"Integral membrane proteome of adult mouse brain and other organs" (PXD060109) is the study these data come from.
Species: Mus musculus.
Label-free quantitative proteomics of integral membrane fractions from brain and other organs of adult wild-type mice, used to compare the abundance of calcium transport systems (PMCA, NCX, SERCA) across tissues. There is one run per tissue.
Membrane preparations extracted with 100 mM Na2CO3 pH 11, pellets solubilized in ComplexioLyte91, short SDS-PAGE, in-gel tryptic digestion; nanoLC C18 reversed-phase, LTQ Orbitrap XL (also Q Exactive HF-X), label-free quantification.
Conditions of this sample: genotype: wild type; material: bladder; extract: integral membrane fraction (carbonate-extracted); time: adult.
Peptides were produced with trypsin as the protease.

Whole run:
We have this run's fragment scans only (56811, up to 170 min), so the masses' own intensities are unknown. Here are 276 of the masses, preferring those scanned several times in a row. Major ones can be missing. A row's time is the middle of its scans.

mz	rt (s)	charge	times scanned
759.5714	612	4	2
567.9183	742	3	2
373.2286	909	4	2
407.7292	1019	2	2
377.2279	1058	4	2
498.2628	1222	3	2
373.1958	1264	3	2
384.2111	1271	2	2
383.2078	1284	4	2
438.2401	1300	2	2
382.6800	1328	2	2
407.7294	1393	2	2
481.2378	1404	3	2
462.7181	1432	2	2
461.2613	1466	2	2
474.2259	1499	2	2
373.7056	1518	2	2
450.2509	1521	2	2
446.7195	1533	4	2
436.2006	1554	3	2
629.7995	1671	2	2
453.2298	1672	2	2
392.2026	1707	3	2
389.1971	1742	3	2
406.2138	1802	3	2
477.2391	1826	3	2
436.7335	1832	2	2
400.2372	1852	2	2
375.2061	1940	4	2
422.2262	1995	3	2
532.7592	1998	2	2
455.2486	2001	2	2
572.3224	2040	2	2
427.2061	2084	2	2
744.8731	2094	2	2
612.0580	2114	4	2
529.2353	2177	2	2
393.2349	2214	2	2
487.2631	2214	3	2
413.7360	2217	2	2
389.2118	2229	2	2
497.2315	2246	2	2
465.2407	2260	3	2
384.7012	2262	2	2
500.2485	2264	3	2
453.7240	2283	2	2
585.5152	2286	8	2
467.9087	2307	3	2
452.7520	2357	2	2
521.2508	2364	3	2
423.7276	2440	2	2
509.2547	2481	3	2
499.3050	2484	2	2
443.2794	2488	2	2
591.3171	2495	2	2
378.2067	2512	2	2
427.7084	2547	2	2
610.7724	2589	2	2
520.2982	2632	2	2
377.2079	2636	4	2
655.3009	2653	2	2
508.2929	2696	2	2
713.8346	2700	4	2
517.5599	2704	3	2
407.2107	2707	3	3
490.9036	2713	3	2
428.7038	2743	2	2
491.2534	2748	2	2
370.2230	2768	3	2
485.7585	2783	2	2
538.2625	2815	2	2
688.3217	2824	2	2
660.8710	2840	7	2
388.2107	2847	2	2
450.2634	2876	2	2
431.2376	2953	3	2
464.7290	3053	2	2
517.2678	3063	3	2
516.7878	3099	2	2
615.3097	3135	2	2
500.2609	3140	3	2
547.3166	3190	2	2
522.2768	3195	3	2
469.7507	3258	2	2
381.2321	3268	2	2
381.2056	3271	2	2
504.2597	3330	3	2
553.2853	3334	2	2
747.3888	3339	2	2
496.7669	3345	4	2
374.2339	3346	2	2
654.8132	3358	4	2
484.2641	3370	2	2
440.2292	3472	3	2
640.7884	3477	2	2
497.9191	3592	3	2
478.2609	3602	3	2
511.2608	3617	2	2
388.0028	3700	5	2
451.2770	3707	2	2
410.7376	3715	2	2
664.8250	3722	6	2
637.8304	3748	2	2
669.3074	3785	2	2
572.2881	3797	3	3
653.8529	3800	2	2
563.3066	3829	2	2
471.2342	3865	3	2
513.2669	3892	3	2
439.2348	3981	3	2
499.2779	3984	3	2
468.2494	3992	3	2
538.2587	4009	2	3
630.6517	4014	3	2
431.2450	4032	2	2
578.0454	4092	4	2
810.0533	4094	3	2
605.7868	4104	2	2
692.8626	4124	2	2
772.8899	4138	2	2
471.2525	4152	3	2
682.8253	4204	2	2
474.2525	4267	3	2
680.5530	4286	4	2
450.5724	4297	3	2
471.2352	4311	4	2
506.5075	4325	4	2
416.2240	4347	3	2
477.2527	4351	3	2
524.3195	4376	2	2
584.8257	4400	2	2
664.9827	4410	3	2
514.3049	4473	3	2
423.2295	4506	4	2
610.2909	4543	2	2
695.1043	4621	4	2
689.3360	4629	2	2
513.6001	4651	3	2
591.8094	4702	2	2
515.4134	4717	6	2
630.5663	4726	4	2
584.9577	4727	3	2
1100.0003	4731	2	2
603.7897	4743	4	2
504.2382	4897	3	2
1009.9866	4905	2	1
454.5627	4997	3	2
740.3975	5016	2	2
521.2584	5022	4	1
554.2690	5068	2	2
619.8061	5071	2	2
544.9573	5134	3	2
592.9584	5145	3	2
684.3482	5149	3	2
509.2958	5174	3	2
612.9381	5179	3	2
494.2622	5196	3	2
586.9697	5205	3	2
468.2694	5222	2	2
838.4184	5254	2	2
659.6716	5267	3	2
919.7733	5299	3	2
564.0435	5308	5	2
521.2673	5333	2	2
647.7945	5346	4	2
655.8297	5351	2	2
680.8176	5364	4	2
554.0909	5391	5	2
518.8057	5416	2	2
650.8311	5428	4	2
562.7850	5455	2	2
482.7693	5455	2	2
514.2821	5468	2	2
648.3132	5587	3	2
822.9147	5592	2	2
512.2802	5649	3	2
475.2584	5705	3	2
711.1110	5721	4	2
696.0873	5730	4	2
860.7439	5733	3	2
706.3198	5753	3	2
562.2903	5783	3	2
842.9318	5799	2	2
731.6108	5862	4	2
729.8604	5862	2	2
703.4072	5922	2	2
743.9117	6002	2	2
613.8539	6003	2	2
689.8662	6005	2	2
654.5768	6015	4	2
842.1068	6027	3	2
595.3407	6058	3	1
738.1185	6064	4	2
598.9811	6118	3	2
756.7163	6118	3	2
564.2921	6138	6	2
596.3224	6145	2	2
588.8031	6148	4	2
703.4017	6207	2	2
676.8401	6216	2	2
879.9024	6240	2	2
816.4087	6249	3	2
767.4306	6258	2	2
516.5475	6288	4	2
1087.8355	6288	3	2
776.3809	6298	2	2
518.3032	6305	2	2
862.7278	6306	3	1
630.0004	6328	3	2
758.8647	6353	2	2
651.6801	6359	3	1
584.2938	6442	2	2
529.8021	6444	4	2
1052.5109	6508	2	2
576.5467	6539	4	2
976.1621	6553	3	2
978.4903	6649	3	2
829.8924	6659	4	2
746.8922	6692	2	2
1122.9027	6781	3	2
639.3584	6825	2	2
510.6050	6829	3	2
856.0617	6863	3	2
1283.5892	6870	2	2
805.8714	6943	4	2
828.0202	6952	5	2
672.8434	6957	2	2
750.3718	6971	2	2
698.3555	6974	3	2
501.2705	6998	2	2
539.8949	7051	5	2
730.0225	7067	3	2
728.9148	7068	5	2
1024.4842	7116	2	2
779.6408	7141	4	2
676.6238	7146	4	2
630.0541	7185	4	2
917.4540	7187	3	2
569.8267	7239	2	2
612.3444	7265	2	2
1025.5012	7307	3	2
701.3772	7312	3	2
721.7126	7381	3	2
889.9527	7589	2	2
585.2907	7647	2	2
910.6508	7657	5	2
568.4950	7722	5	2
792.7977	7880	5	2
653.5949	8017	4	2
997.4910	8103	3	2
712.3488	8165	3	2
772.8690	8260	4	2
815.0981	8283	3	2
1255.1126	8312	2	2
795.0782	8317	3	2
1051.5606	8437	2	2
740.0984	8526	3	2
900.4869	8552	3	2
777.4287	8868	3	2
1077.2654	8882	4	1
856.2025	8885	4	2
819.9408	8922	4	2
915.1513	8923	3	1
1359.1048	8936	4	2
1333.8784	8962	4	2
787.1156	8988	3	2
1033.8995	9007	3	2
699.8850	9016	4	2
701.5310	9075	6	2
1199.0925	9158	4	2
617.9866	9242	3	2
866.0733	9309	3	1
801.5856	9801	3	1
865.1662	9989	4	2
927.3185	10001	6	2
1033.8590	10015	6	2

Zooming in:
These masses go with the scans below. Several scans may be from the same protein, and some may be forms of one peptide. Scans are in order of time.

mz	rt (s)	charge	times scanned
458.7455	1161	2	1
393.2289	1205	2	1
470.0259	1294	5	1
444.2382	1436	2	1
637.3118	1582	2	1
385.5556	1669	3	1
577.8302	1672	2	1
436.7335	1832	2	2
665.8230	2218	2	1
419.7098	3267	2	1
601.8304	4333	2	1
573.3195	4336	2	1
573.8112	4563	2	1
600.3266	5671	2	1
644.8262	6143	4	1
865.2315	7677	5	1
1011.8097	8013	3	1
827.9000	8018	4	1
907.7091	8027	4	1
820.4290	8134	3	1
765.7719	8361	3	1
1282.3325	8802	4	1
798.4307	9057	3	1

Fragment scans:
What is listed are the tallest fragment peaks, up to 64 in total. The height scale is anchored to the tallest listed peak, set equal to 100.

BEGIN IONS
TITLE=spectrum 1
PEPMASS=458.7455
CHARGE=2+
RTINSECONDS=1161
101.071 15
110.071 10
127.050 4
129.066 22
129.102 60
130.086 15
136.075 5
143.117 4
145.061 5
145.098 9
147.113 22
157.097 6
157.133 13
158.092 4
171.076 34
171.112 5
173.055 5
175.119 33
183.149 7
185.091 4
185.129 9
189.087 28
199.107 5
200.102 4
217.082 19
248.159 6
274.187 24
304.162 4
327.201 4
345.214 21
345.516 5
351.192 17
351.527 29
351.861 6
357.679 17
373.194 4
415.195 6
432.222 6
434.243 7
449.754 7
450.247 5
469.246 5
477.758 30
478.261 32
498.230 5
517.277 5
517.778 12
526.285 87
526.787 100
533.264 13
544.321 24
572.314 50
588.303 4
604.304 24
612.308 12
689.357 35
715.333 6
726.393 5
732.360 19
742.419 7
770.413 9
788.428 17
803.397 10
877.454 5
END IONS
Likeliest peptide: LAQATQER, probability 0.99
Assigned peaks:
175.119 → y1
604.304 → y5
732.360 → y6
357.679 → y6-H2O^2
101.071 → imm Q
157.133 → a2
533.264 → y4
803.397 → y7
185.129 → b2
432.222 → y3
415.195 → y3-NH3
715.333 → y6-NH3
158.092 → y1-NH3
304.162 → y2

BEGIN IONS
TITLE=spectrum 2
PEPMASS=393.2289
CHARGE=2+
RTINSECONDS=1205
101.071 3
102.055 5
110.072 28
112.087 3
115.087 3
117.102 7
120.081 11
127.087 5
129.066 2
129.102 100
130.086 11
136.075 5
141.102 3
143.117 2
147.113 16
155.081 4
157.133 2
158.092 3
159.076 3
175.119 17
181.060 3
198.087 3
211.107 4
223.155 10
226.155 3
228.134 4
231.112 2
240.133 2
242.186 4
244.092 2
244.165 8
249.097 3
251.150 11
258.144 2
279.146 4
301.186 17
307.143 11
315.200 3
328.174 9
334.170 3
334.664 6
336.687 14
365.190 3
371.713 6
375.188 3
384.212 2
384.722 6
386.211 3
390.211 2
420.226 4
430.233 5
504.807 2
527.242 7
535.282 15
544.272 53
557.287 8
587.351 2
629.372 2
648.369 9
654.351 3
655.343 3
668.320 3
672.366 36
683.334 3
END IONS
Likeliest peptide: LKNEGPK, probability 0.99
Assigned peaks:
129.102 → y1-H2O
544.272 → y5
672.366 → y6
301.186 → y3
147.113 → y1
336.687 → y6^2
130.086 → y1-NH3
328.174 → y6-NH3^2
244.165 → y2
527.242 → y5-NH3
102.055 → imm E
430.233 → y4
242.186 → b2
655.343 → y6-NH3
654.351 → y6-H2O
226.155 → y2-H2O

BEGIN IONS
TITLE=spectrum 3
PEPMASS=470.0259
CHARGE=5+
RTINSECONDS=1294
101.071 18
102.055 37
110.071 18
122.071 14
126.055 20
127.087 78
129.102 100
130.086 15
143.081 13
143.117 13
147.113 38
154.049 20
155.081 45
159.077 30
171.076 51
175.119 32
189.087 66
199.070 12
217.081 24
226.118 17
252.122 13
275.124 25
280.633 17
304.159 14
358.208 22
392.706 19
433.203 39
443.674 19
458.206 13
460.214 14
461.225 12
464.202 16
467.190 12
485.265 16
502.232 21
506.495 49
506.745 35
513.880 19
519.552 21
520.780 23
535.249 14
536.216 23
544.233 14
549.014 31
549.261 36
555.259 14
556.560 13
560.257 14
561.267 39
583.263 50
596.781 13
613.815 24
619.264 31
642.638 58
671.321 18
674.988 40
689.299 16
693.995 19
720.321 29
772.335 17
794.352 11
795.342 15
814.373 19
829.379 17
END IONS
Likeliest peptide: unassigned

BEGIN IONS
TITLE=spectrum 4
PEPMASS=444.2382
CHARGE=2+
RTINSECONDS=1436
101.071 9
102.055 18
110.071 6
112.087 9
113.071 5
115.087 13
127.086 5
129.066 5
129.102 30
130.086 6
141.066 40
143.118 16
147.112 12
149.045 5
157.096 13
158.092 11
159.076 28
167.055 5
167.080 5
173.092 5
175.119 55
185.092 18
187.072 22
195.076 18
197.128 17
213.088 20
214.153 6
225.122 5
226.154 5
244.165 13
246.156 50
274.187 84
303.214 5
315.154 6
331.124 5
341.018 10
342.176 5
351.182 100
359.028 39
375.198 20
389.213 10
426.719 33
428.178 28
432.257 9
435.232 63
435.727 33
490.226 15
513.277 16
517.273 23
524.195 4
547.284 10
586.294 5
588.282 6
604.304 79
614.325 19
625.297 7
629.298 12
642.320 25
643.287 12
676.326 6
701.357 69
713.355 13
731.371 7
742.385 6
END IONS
Likeliest peptide: RLQDEAR, probability 0.50 or IGARDEAR, probability 0.20
Assigned peaks for the leading candidate:
435.232 → p-H2O^2
175.119 → y1
246.156 → y2
435.727 → p-NH3^2
642.320 → b5
375.198 → y3
614.325 → a5
102.055 → imm E
513.277 → b4
490.226 → y4
713.355 → b6
158.092 → y1-NH3
101.071 → imm Q
112.087 → imm R-NH3
625.297 → b5-NH3
731.371 → y6

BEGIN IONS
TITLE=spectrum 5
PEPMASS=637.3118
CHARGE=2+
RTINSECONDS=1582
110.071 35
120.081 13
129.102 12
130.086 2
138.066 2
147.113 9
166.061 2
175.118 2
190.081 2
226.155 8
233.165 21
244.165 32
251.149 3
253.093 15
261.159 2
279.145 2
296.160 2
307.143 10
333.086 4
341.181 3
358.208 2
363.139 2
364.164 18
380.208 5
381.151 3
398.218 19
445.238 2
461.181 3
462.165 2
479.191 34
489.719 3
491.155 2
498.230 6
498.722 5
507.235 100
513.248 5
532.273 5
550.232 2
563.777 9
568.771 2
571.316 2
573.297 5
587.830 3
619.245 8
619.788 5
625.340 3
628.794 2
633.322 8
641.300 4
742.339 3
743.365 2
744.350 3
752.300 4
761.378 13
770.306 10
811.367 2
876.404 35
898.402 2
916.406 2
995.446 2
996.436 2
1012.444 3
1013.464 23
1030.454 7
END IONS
Likeliest peptide: FIHDQTSSNPK, probability 0.99
Assigned peaks:
507.235 → y9^2
110.071 → imm H
876.404 → y8
244.165 → y2
1013.464 → y9
233.165 → a2
398.218 → b3
253.093 → internal HD
120.081 → imm F
761.378 → y7
129.102 → y1-H2O
147.113 → y1
563.777 → y10^2
633.322 → y6
226.155 → y2-H2O
1030.454 → b9
498.230 → y9-H2O^2
513.248 → b4
380.208 → b3-H2O
498.722 → y9-NH3^2
532.273 → y5
641.300 → b5
744.350 → y7-NH3
381.151 → internal HDQ
742.339 → b6
1012.444 → b9-H2O
251.149 → internal IH
341.181 → y3-NH3
995.446 → y9-H2O
261.159 → b2
358.208 → y3
628.794 → p-NH3^2
811.367 → b7-H2O
898.402 → b8-H2O
130.086 → y1-NH3
445.238 → y4
743.365 → y7-H2O
996.436 → y9-NH3
916.406 → b8

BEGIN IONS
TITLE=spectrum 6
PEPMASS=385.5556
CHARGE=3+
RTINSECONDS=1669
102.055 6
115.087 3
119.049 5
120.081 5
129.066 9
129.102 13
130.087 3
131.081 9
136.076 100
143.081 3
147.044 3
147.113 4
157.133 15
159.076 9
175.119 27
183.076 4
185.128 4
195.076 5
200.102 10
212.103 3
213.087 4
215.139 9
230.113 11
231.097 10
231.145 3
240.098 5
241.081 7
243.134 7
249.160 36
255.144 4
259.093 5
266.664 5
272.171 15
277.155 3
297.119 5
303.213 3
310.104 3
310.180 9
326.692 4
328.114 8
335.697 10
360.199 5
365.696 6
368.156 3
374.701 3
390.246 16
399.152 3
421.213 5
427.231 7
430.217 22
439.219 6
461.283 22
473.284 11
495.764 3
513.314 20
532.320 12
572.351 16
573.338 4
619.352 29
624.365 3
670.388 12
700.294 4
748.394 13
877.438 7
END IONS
Likeliest peptide: ALSAAAPGSGKPK, probability 0.90
Assigned peaks:
157.133 → a2
129.102 → y1-H2O
670.388 → y7
335.697 → y7^2
147.113 → y1
573.338 → y6
185.128 → b2
326.692 → y7-H2O^2
130.087 → y1-NH3

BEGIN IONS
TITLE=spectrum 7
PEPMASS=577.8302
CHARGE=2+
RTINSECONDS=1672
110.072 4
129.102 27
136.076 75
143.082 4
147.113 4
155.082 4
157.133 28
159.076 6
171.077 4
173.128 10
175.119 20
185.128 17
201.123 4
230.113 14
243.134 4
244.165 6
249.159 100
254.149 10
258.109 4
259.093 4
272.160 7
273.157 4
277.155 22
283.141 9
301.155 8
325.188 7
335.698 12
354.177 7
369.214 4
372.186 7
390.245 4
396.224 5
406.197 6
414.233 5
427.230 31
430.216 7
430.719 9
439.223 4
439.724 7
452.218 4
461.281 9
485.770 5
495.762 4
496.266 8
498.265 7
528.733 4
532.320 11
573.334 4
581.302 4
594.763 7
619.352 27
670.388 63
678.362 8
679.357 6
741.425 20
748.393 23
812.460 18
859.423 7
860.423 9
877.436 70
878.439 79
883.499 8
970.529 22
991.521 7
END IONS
Same neutral mass as scan 6, at another charge and at about the same time. Recurring here: scan 6's b2, y1, y6, y7 and y7^2.
Likeliest peptide: ALSAAAPGSGKPK, probability 0.99
Assigned peaks:
670.388 → y7
427.230 → internal PGSGK
157.133 → a2
129.102 → y1-H2O
970.529 → y11
741.425 → y8
812.460 → y9
185.128 → b2
230.113 → internal SAA
335.698 → y7^2
254.149 → b3-H2O
496.266 → b12-NH3^2
883.499 → y10
991.521 → b12-NH3
325.188 → b4-H2O
272.160 → b3
244.165 → y2
414.233 → b5
485.770 → y11^2
396.224 → b5-H2O
273.157 → internal SGK
573.334 → y6
147.113 → y1

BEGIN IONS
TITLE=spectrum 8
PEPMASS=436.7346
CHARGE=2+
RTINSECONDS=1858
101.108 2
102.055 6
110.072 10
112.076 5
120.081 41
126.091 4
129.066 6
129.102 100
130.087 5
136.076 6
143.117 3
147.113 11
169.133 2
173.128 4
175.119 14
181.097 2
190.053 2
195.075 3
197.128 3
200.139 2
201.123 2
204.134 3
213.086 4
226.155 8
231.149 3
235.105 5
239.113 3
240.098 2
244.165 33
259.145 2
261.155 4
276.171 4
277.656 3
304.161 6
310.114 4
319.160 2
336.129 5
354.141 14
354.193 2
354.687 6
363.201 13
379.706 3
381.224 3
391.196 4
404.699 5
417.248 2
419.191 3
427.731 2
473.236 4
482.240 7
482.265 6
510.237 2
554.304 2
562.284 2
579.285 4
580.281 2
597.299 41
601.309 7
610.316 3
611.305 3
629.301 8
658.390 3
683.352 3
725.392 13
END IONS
Likeliest peptide: FKDTHPK, probability 0.99
Assigned peaks:
129.102 → y1-H2O
120.081 → imm F
597.299 → y5
244.165 → y2
354.141 → internal DTH
363.201 → y6^2
725.392 → y6
147.113 → y1
110.072 → imm H
226.155 → y2-H2O
629.301 → b5
601.309 → a5
354.687 → y6-NH3^2
130.087 → y1-NH3
336.129 → internal DTH-H2O
579.285 → y5-H2O
276.171 → b2
391.196 → b3
239.113 → internal TH
381.224 → y3
259.145 → b2-NH3
354.193 → y6-H2O^2
427.731 → p-H2O^2
101.108 → imm K

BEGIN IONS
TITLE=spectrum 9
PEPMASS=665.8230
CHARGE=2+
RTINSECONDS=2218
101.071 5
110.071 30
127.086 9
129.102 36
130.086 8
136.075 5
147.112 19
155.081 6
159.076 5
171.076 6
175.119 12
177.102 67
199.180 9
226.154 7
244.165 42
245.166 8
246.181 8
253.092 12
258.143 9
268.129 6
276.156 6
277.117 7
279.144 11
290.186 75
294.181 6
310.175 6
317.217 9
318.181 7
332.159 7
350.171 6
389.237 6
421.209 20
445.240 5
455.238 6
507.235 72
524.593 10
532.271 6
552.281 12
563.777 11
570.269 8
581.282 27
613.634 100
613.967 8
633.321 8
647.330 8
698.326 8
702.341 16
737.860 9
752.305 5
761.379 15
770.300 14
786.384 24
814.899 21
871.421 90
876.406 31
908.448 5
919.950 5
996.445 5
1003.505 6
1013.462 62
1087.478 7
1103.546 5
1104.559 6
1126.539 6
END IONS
Relative to scan 5, this peptide measures about 57.02 Da heavier. Shared peaks include scan 5's y4, y5, y6, y7, y8, y9, y9^2 and y10^2. Shifted by that mass: scan 5's b2 to 318.181, b3 to 455.238, b4 to 570.269, b5 to 698.326, b9 to 1087.478.
Likeliest peptide: [Carbamidomethyl]-FIHDQTSSNPK, probability 0.80
Assigned peaks:
290.186 → a2
507.235 → y9^2
177.102 → a1
1013.462 → y9
244.165 → y2
129.102 → y1-H2O
876.406 → y8
110.071 → imm H
147.112 → y1
761.379 → y7
253.092 → internal HD
563.777 → y10^2
698.326 → b5
633.321 → y6
570.269 → b4
130.086 → y1-NH3
226.154 → y2-H2O
318.181 → b2
1087.478 → b9
1126.539 → y10
532.271 → y5
455.238 → b3
445.240 → y4
101.071 → imm Q
996.445 → y9-NH3

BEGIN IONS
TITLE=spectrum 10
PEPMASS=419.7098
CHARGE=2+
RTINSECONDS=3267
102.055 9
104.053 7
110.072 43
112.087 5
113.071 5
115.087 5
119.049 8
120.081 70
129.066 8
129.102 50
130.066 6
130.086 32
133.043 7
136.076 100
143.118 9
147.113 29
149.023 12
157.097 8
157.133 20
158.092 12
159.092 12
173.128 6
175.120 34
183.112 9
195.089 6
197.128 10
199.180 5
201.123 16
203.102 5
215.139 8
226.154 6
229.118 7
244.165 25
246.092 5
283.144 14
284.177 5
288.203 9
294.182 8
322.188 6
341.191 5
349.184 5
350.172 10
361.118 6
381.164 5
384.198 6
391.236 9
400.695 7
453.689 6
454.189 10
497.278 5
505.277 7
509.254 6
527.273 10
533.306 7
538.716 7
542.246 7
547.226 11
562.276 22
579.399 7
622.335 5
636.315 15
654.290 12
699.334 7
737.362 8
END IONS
Likeliest peptide: TTMNFPK, probability 0.99
Assigned peaks:
120.081 → imm F
129.102 → y1-H2O
130.086 → y1-NH3
147.113 → y1
244.165 → y2
636.315 → y5
391.236 → y3
737.362 → y6
505.277 → y4
104.053 → imm M
226.154 → y2-H2O
203.102 → b2

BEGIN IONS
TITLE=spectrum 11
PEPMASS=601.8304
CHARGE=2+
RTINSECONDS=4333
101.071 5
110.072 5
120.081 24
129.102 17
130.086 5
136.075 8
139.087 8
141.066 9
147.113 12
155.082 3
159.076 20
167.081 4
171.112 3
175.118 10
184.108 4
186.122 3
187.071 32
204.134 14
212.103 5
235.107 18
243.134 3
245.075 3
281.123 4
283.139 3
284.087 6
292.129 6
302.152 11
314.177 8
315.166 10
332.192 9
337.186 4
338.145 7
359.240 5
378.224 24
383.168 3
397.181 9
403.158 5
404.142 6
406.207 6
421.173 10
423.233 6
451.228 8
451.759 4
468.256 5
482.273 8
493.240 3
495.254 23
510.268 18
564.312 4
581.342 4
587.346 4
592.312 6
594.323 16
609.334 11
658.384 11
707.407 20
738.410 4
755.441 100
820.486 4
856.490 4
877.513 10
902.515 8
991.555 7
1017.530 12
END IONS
Likeliest peptide: [Carbamidomethyl]-GPNGLLVYQGK, probability 0.70
Assigned peaks:
495.254 → y4
707.407 → y6
129.102 → y1-H2O
594.323 → y5
204.134 → y2
147.113 → y1
609.334 → b6
315.166 → y3-NH3
877.513 → y8
332.192 → y3
136.075 → imm Y
991.555 → y9
592.312 → b6-NH3
130.086 → y1-NH3
101.071 → imm Q
212.103 → b2
581.342 → a6
820.486 → y7
184.108 → a2
186.122 → y2-H2O
383.168 → b4

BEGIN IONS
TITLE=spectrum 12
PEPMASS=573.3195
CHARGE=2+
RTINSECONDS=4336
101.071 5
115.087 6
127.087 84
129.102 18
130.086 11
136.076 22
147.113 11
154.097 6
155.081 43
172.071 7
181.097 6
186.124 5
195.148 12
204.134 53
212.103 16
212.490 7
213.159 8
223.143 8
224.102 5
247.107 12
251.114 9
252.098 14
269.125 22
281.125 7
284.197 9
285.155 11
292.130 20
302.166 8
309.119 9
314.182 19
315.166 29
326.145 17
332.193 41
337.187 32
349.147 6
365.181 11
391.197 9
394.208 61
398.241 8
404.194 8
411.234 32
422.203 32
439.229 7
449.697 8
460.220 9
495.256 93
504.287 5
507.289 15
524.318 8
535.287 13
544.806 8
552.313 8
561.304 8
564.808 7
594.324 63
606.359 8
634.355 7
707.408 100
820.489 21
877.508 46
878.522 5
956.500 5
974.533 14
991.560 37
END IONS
Likeliest peptide: GPNGLLVYQGK, probability 0.99
Assigned peaks:
707.408 → y6
495.256 → y4
127.087 → a2
594.324 → y5
204.134 → y2
877.508 → y8
155.081 → b2
332.193 → y3
991.560 → y9
411.234 → a5
422.203 → b5-NH3
315.166 → y3-NH3
136.076 → imm Y
269.125 → b3
820.489 → y7
292.130 → internal YQ
314.182 → y3-H2O
129.102 → y1-H2O
326.145 → b4
212.103 → internal PN
974.533 → y9-NH3
252.098 → b3-NH3
535.287 → b6-NH3
147.113 → y1
130.086 → y1-NH3
285.155 → internal NGL
391.197 → internal VYQ
284.197 → internal GLL
309.119 → b4-NH3
251.114 → b3-H2O
544.806 → y10^2
524.318 → a6
552.313 → b6
213.159 → internal LV
398.241 → internal NGLL
172.071 → internal NG
564.808 → p-NH3^2
439.229 → b5
634.355 → b7-NH3
349.147 → internal YQG
186.124 → y2-H2O
101.071 → imm Q

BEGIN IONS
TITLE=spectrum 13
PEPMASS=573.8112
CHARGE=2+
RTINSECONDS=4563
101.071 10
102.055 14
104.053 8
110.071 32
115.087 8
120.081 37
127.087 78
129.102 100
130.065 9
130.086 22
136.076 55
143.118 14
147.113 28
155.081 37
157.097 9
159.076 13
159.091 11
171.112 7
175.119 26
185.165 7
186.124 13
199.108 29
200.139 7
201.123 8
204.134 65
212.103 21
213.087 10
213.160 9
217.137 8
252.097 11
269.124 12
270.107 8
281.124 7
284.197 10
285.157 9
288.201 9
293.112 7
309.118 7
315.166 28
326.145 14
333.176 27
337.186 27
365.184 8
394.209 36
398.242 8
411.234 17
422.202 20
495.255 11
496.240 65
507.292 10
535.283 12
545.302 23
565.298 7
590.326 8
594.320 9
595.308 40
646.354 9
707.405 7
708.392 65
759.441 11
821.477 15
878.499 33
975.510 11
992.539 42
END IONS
Relative to scan 12, this peptide measures about 0.98 Da heavier. Recurring here: that scan's b2, b3, b4, y1 and y2. Shifted by that mass: that scan's y3 to 333.176, y4 to 496.240, y5 to 595.308, y6 to 708.392, y7 to 821.477.
Likeliest peptide: GPNGLLVYQ[Deamidated]GK, probability 0.99
Assigned peaks:
129.102 → y1-H2O
127.087 → a2
496.240 → y4
708.392 → y6
204.134 → y2
136.076 → imm Y
992.539 → y9
595.308 → y5
155.081 → b2
878.499 → y8
147.113 → y1
315.166 → y3-H2O
333.176 → y3
545.302 → y10^2
130.086 → y1-NH3
212.103 → internal PN
422.202 → b5-NH3
821.477 → y7
143.118 → internal GL-CO
326.145 → b4
186.124 → y2-H2O
269.124 → b3
535.283 → b6-NH3
975.510 → y9-NH3
252.097 → b3-NH3
284.197 → internal GLL
213.160 → internal LV
285.157 → internal NGL
398.242 → internal NGLL
293.112 → internal YQ[Deamidated]
309.118 → b4-NH3
185.165 → internal LV-CO
565.298 → p-NH3^2
171.112 → internal GL

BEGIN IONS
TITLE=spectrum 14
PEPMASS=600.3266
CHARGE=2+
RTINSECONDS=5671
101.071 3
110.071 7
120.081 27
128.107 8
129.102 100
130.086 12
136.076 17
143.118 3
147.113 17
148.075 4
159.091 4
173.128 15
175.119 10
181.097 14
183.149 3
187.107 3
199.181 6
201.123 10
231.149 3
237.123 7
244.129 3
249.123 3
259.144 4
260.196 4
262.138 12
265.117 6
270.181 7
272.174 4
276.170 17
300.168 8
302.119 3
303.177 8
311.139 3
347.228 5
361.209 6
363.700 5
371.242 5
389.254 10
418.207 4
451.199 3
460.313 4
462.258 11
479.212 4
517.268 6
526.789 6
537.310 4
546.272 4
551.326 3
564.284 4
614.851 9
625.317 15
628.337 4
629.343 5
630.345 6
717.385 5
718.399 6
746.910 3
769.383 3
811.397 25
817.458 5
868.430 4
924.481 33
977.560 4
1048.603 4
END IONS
Likeliest peptide: FKLWYTVDK, probability 0.99
Assigned peaks:
129.102 → y1-H2O
924.481 → y7
120.081 → imm F
811.397 → y6
136.076 → imm Y
276.170 → b2
147.113 → y1
625.317 → y5
130.086 → y1-NH3
262.138 → y2
462.258 → y4
389.254 → b3
526.789 → y8^2
361.209 → y3
371.242 → b3-H2O
479.212 → internal YTVD
159.091 → imm W
564.284 → internal LWYT
259.144 → b2-NH3
244.129 → y2-H2O
451.199 → internal WYT

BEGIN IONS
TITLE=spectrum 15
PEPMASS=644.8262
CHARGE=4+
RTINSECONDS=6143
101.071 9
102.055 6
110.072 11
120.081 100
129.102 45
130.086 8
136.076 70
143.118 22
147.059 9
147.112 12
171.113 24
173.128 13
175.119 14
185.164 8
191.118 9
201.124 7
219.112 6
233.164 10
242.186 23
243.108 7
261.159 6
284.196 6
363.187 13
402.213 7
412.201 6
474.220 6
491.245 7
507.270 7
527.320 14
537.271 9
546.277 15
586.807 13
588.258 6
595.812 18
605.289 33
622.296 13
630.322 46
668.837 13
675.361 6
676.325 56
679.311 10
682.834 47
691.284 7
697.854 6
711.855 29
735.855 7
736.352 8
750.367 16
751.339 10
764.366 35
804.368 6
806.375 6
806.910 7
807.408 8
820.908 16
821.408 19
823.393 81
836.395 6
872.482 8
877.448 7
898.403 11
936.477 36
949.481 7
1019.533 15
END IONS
Likeliest peptide: AVLKDPNDHTVC[Propionamide]YLLFANQSEK, probability 0.90
Assigned peaks:
120.081 → imm F
823.393 → y7
136.076 → imm Y
676.325 → y6
682.834 → b12^2
129.102 → y1-H2O
936.477 → y8
764.366 → b13^2
605.289 → y5
171.113 → b2
242.186 → internal LK
143.118 → a2
821.408 → b14^2+i
595.812 → b11^2
820.908 → b14^2
546.277 → b10^2
527.320 → b5
586.807 → b11-H2O^2
173.128 → internal TV-CO
363.187 → y3
147.112 → y1
110.072 → imm H
233.164 → internal LF-CO
101.071 → imm Q
537.271 → b10-H2O^2
191.118 → internal FA-CO
130.086 → y1-NH3
201.124 → internal TV
877.448 → b15^2
243.108 → internal NQ
491.245 → y4
412.201 → y7^2
261.159 → internal LF
474.220 → y4-NH3
102.055 → imm E
588.258 → y5-NH3
806.375 → y7-NH3
284.196 → b3
219.112 → internal FA

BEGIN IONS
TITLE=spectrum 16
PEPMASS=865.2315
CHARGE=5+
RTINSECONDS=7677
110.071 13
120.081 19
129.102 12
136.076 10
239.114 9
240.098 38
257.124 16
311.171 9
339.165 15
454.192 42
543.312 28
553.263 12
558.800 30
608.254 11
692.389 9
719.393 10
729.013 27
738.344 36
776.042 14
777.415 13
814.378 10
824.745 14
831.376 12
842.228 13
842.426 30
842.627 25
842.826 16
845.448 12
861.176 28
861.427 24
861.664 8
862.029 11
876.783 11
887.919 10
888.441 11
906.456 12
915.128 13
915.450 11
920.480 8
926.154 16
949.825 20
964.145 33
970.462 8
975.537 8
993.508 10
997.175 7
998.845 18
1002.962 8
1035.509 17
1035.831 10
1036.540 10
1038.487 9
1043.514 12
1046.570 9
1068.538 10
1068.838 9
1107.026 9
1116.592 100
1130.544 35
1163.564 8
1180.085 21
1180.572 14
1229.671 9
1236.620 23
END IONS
Likeliest peptide: DPNDHTVC[Carbamidomethyl]YLLFANQSEKDILLRPELEELRNEHSAR, probability 0.60
Assigned peaks:
738.344 → b12^2
842.426 → y35^5+i
842.627 → y35^5+2i
949.825 → y24^3
120.081 → imm F
998.845 → y25^3
926.154 → y23^3
842.826 → y35^5+3i
842.228 → y35^5
915.128 → b23^3
110.071 → imm H
845.448 → y21^3
608.254 → b10^2
136.076 → imm Y
1036.540 → y26^3
692.389 → y17^3

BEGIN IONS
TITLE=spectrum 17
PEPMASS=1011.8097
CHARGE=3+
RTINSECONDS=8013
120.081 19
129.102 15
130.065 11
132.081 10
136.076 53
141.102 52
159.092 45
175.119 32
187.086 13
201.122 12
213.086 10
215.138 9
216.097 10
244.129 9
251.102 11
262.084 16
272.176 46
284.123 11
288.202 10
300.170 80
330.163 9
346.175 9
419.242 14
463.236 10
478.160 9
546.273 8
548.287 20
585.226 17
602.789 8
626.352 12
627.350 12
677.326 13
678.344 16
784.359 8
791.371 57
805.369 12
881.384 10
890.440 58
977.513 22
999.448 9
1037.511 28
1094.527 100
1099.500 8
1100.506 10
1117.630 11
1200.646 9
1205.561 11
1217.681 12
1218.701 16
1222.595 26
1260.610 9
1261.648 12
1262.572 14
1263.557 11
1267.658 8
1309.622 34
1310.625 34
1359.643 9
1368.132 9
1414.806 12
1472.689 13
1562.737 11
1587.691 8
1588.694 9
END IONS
Likeliest peptide: LWYTVDKAPDAWDYSQGFVNEEMIR, probability 0.99
Assigned peaks:
1094.527 → y9
300.170 → b2
890.440 → y7
791.371 → y6
136.076 → imm Y
272.176 → a2
159.092 → imm W
1310.625 → y11+i
1309.622 → y11
175.119 → y1
1037.511 → y8
1222.595 → y10
977.513 → b8
548.287 → y4
120.081 → imm F
585.226 → internal PDAWD
419.242 → y3
677.326 → y5
1472.689 → y12
201.122 → internal TV
251.102 → internal YS
284.123 → internal APD
1205.561 → y10-NH3
463.236 → b3
216.097 → internal SQ
213.086 → internal PD
288.202 → y2
1260.610 → b11
244.129 → internal DK
1588.694 → y13+i
330.163 → y5-H2O^2
546.273 → b4-H2O
602.789 → y10-H2O^2
1587.691 → y13

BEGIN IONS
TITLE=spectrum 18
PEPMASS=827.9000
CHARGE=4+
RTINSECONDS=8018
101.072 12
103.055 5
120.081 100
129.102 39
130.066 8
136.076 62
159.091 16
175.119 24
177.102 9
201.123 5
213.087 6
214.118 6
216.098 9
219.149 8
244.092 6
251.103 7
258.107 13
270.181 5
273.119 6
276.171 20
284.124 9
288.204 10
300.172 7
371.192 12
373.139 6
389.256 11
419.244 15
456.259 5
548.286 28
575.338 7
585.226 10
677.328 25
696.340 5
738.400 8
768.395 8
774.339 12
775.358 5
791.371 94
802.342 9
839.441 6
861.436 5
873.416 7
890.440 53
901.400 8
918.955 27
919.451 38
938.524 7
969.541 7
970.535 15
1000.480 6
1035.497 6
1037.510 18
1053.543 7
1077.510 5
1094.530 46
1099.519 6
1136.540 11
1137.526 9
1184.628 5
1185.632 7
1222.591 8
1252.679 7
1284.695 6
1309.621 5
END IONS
Relative to scan 17, the neutral mass is about 275.16 Da heavier. The peaks in common include that scan's y4, y5, y6, y7, y8, y9, y10 and y11. Shifted by that mass: that scan's b2 to 575.338 (b4 here), b3 to 738.400 (b5 here), b8 to 1252.679 (b10 here).
Likeliest peptide: FKLWYTVDKAPDAWDYSQGFVNEEMIR, probability 0.98
Assigned peaks:
120.081 → imm F
791.371 → y6
136.076 → imm Y
890.440 → y7
1094.530 → y9
919.451 → b15^2+i
548.286 → y4
918.955 → b15^2
677.328 → y5
175.119 → y1
276.171 → b2
1037.510 → y8
159.091 → imm W
419.244 → y3
101.072 → imm Q
774.339 → y6-NH3
389.256 → b3
1136.540 → b19^2
288.204 → y2
216.098 → internal SQ
284.124 → internal APD
1222.591 → y10
738.400 → b5
768.395 → b13^2
300.172 → internal LW
575.338 → b4
1053.543 → b8
251.103 → internal YS
873.416 → y7-NH3
1252.679 → b10
938.524 → b7
1035.497 → b17-NH3^2
839.441 → b6
244.092 → internal NE
273.119 → internal SQG
1000.480 → b16^2
213.087 → internal PD
214.118 → internal VN
1099.519 → b18-NH3^2
373.139 → internal NEE
1077.510 → y9-NH3
861.436 → b14^2
201.123 → internal TV
1309.621 → y11
696.340 → b17^3

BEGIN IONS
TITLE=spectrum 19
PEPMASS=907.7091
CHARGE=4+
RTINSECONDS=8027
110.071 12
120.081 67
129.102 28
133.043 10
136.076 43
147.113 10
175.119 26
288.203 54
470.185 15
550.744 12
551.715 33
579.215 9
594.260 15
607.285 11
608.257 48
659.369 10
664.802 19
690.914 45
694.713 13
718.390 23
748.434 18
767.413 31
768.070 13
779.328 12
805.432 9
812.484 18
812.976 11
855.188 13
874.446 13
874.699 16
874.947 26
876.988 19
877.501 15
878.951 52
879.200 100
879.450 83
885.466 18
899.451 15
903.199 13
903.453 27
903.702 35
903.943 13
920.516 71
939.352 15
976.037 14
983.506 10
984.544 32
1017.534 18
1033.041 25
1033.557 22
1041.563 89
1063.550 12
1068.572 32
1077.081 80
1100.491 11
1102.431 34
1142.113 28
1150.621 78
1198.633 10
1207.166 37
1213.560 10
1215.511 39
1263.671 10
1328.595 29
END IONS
Likeliest peptide: DPNDHTVC[Carbamidomethyl]YLLFANQSEKDILLRPELEELR, probability 0.99
Assigned peaks:
879.200 → y29^4+i
1041.563 → y8
879.450 → y29^4+2i
1077.081 → y18^2
1150.621 → y19^2
920.516 → y15^2
120.081 → imm F
288.203 → y2
878.951 → y29^4
608.257 → b10^2
690.914 → y11^2
136.076 → imm Y
1215.511 → b10
1207.166 → y20^2
903.702 → p-NH3^4+i
1102.431 → b9
551.715 → b9^2
984.544 → y16^2
1068.572 → y18-NH3^2
767.413 → y19^3
1328.595 → b11
1142.113 → y19-NH3^2
903.453 → p-NH3^4
175.119 → y1
1033.041 → y17-NH3^2
718.390 → y18^3
664.802 → b11^2
876.988 → y14^2
885.466 → y7
748.434 → y12^2
812.484 → y13^2
470.185 → b8^2
939.352 → b8
976.037 → y16-NH3^2
694.713 → y17^3
903.199 → p-H2O^4
779.328 → b7
110.071 → imm H
659.369 → y5
1198.633 → y20-NH3^2
133.043 → imm C(cam)
579.215 → b5

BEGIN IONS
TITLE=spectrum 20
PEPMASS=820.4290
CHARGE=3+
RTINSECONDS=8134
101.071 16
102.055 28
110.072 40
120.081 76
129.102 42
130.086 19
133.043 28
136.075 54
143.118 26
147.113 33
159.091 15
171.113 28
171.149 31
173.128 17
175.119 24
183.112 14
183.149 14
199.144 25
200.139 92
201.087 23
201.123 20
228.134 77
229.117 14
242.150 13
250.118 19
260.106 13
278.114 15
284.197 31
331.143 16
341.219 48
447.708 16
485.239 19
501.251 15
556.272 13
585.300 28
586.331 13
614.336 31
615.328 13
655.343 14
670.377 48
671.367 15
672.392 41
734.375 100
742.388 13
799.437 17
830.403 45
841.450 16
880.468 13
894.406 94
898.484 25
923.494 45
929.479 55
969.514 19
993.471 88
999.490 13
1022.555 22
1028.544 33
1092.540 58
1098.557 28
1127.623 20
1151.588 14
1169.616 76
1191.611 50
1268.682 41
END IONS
Likeliest peptide: GLLC[Carbamidomethyl]GLGAGVAEAVVVVC[Carbamidomethyl]PM[Oxidation]ETIK, probability 0.99
Assigned peaks:
734.375 → y6
894.406 → y7
993.471 → y8
228.134 → internal GLG
1169.616 → b13
1092.540 → y9
929.479 → y8-CH4SO
1191.611 → y10
670.377 → y6-CH4SO
923.494 → y18^2
830.403 → y7-CH4SO
129.102 → y1-H2O
1268.682 → b14
147.113 → y1
1028.544 → y9-CH4SO
171.149 → internal VV-CO
284.197 → b3
614.336 → b6
102.055 → imm E
133.043 → imm C(cam)
171.113 → b2
1098.557 → b12
143.118 → a2
898.484 → b10
199.144 → internal VV
201.087 → internal AE
969.514 → b11
130.086 → y1-NH3
447.708 → y7^2
331.143 → internal LC[Carbamidomethyl]G
671.367 → b7
501.251 → b5
1151.588 → b13-H2O
242.150 → internal LGA
742.388 → b8
260.106 → internal VC[Carbamidomethyl]
880.468 → b10-H2O

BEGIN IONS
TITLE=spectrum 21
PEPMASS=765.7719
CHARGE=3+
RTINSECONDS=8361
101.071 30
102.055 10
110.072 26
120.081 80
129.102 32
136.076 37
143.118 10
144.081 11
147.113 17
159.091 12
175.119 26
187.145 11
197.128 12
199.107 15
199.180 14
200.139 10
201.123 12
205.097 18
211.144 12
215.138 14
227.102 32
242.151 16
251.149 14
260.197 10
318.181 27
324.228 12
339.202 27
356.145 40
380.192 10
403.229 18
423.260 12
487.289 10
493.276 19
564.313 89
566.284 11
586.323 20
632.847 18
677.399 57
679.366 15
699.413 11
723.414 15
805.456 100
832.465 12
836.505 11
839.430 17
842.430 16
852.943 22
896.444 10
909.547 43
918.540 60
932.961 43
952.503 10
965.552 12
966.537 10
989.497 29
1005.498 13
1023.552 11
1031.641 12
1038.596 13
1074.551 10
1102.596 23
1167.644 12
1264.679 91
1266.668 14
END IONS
Likeliest peptide: HLEIAIQLLPEEPLLYYLK, probability 0.99
Assigned peaks:
805.456 → b7
1264.679 → y10
564.313 → b5
918.540 → b8
677.399 → b6
909.547 → y7
356.145 → internal PEE
136.076 → imm Y
129.102 → y1-H2O
227.102 → internal PE
101.071 → imm Q
339.202 → b6^2
110.072 → imm H
586.323 → y4
493.276 → b4
632.847 → y10^2
403.229 → b7^2
147.113 → y1
242.151 → internal IQ
199.107 → internal PE-CO
679.366 → internal PEEPLL
251.149 → b2
1038.596 → y8
324.228 → internal LLP
211.144 → internal LP
423.260 → y3
699.413 → y5
566.284 → internal PEEPL
380.192 → b3
487.289 → internal PLLY
260.197 → y2
102.055 → imm E

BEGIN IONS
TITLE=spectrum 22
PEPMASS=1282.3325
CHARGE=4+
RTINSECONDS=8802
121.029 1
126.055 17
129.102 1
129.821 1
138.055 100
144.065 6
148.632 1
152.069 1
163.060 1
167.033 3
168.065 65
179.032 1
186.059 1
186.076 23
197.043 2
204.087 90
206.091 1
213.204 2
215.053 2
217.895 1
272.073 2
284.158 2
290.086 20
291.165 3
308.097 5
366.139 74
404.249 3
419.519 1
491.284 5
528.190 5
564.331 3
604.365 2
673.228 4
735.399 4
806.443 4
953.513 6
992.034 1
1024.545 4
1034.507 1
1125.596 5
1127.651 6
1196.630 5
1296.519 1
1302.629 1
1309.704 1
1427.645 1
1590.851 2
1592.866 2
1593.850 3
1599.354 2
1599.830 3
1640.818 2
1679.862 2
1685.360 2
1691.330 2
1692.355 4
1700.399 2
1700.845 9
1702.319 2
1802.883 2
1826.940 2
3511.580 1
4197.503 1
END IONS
Likeliest peptide: no peptide assigned

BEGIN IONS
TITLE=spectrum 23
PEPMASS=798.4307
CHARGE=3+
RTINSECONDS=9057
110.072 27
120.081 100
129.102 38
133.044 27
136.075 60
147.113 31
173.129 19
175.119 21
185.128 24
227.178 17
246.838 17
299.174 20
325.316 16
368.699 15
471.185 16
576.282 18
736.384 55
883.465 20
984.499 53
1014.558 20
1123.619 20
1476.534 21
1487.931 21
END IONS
Likeliest peptide: AILAGGLAGGIEIC[Carbamidomethyl]ITFPTEYVK, probability 0.60
Assigned peaks:
120.081 → imm F
136.075 → imm Y
736.384 → y6
984.499 → y8
129.102 → y1-H2O
147.113 → y1
133.044 → imm C(cam)
185.128 → b2
883.465 → y7
368.699 → y6^2

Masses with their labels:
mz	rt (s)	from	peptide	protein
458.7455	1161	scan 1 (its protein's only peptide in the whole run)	LAQATQER	Smc3 (rests on one peptide)
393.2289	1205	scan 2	LKNEGPK	Slc25a1
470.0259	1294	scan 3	not assigned	-
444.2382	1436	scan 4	RLQDEAR (uncertain)	-
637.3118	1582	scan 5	FIHDQTSSNPK	Slc25a1
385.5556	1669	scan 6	ALSAAAPGSGKPK	Slc25a1
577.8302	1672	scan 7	ALSAAAPGSGKPK	Slc25a1
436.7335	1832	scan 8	FKDTHPK	Cyb5r3
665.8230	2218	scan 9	[Carbamidomethyl]-FIHDQTSSNPK (uncertain)	Slc25a1, if the peptide is right
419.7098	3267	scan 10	TTMNFPK	Rmdn2
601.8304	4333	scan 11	[Carbamidomethyl]-GPNGLLVYQGK (uncertain)	Cyb5r3, if the peptide is right
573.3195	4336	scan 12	GPNGLLVYQGK	Cyb5r3
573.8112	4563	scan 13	GPNGLLVYQ[Deamidated]GK	Cyb5r3
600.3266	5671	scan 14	FKLWYTVDK	Cyb5r3
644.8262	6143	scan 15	AVLKDPNDHTVC[Propionamide]YLLFANQSEK	Cyb5r3
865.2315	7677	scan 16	DPNDHTVC[Carbamidomethyl]YLLFANQSEKDILLRPELEELRNEHSAR (uncertain)	Cyb5r3, if the peptide is right
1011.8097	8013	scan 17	LWYTVDKAPDAWDYSQGFVNEEMIR	Cyb5r3
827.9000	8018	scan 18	FKLWYTVDKAPDAWDYSQGFVNEEMIR	Cyb5r3
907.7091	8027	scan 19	DPNDHTVC[Carbamidomethyl]YLLFANQSEKDILLRPELEELR	Cyb5r3
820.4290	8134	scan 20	GLLC[Carbamidomethyl]GLGAGVAEAVVVVC[Carbamidomethyl]PM[Oxidation]ETIK	Slc25a1
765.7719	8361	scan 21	HLEIAIQLLPEEPLLYYLK	Rmdn2
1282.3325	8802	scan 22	not assigned	-
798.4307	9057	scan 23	AILAGGLAGGIEIC[Carbamidomethyl]ITFPTEYVK (uncertain)	Slc25a1, if the peptide is right

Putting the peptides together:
- Scans 2, 5, 6, 7 and 20: 4 peptides of Tricarboxylate transport protein, mitochondrial (Slc25a1, Q8JZU2). These scans cover residues 9-21, 124-147, 150-160 and 267-273 of its 311 residues. Scans 9 and 23 may belong here too.
- Scans 8, 12, 13, 14, 15, 17, 18 and 19: 7 peptides of NADH-cytochrome b5 reductase 3 (Cyb5r3, Q9DCN2). These scans cover residues 114-120, 144-154, 193-226 and 233-259 of its 301 residues. Scans 11 and 16 may belong here too.
- Scans 10 and 21: 2 peptides of Regulator of microtubule dynamics protein 2 (Rmdn2, Q8BSE0). These scans cover residues 35-41 and 291-309 of its 410 residues.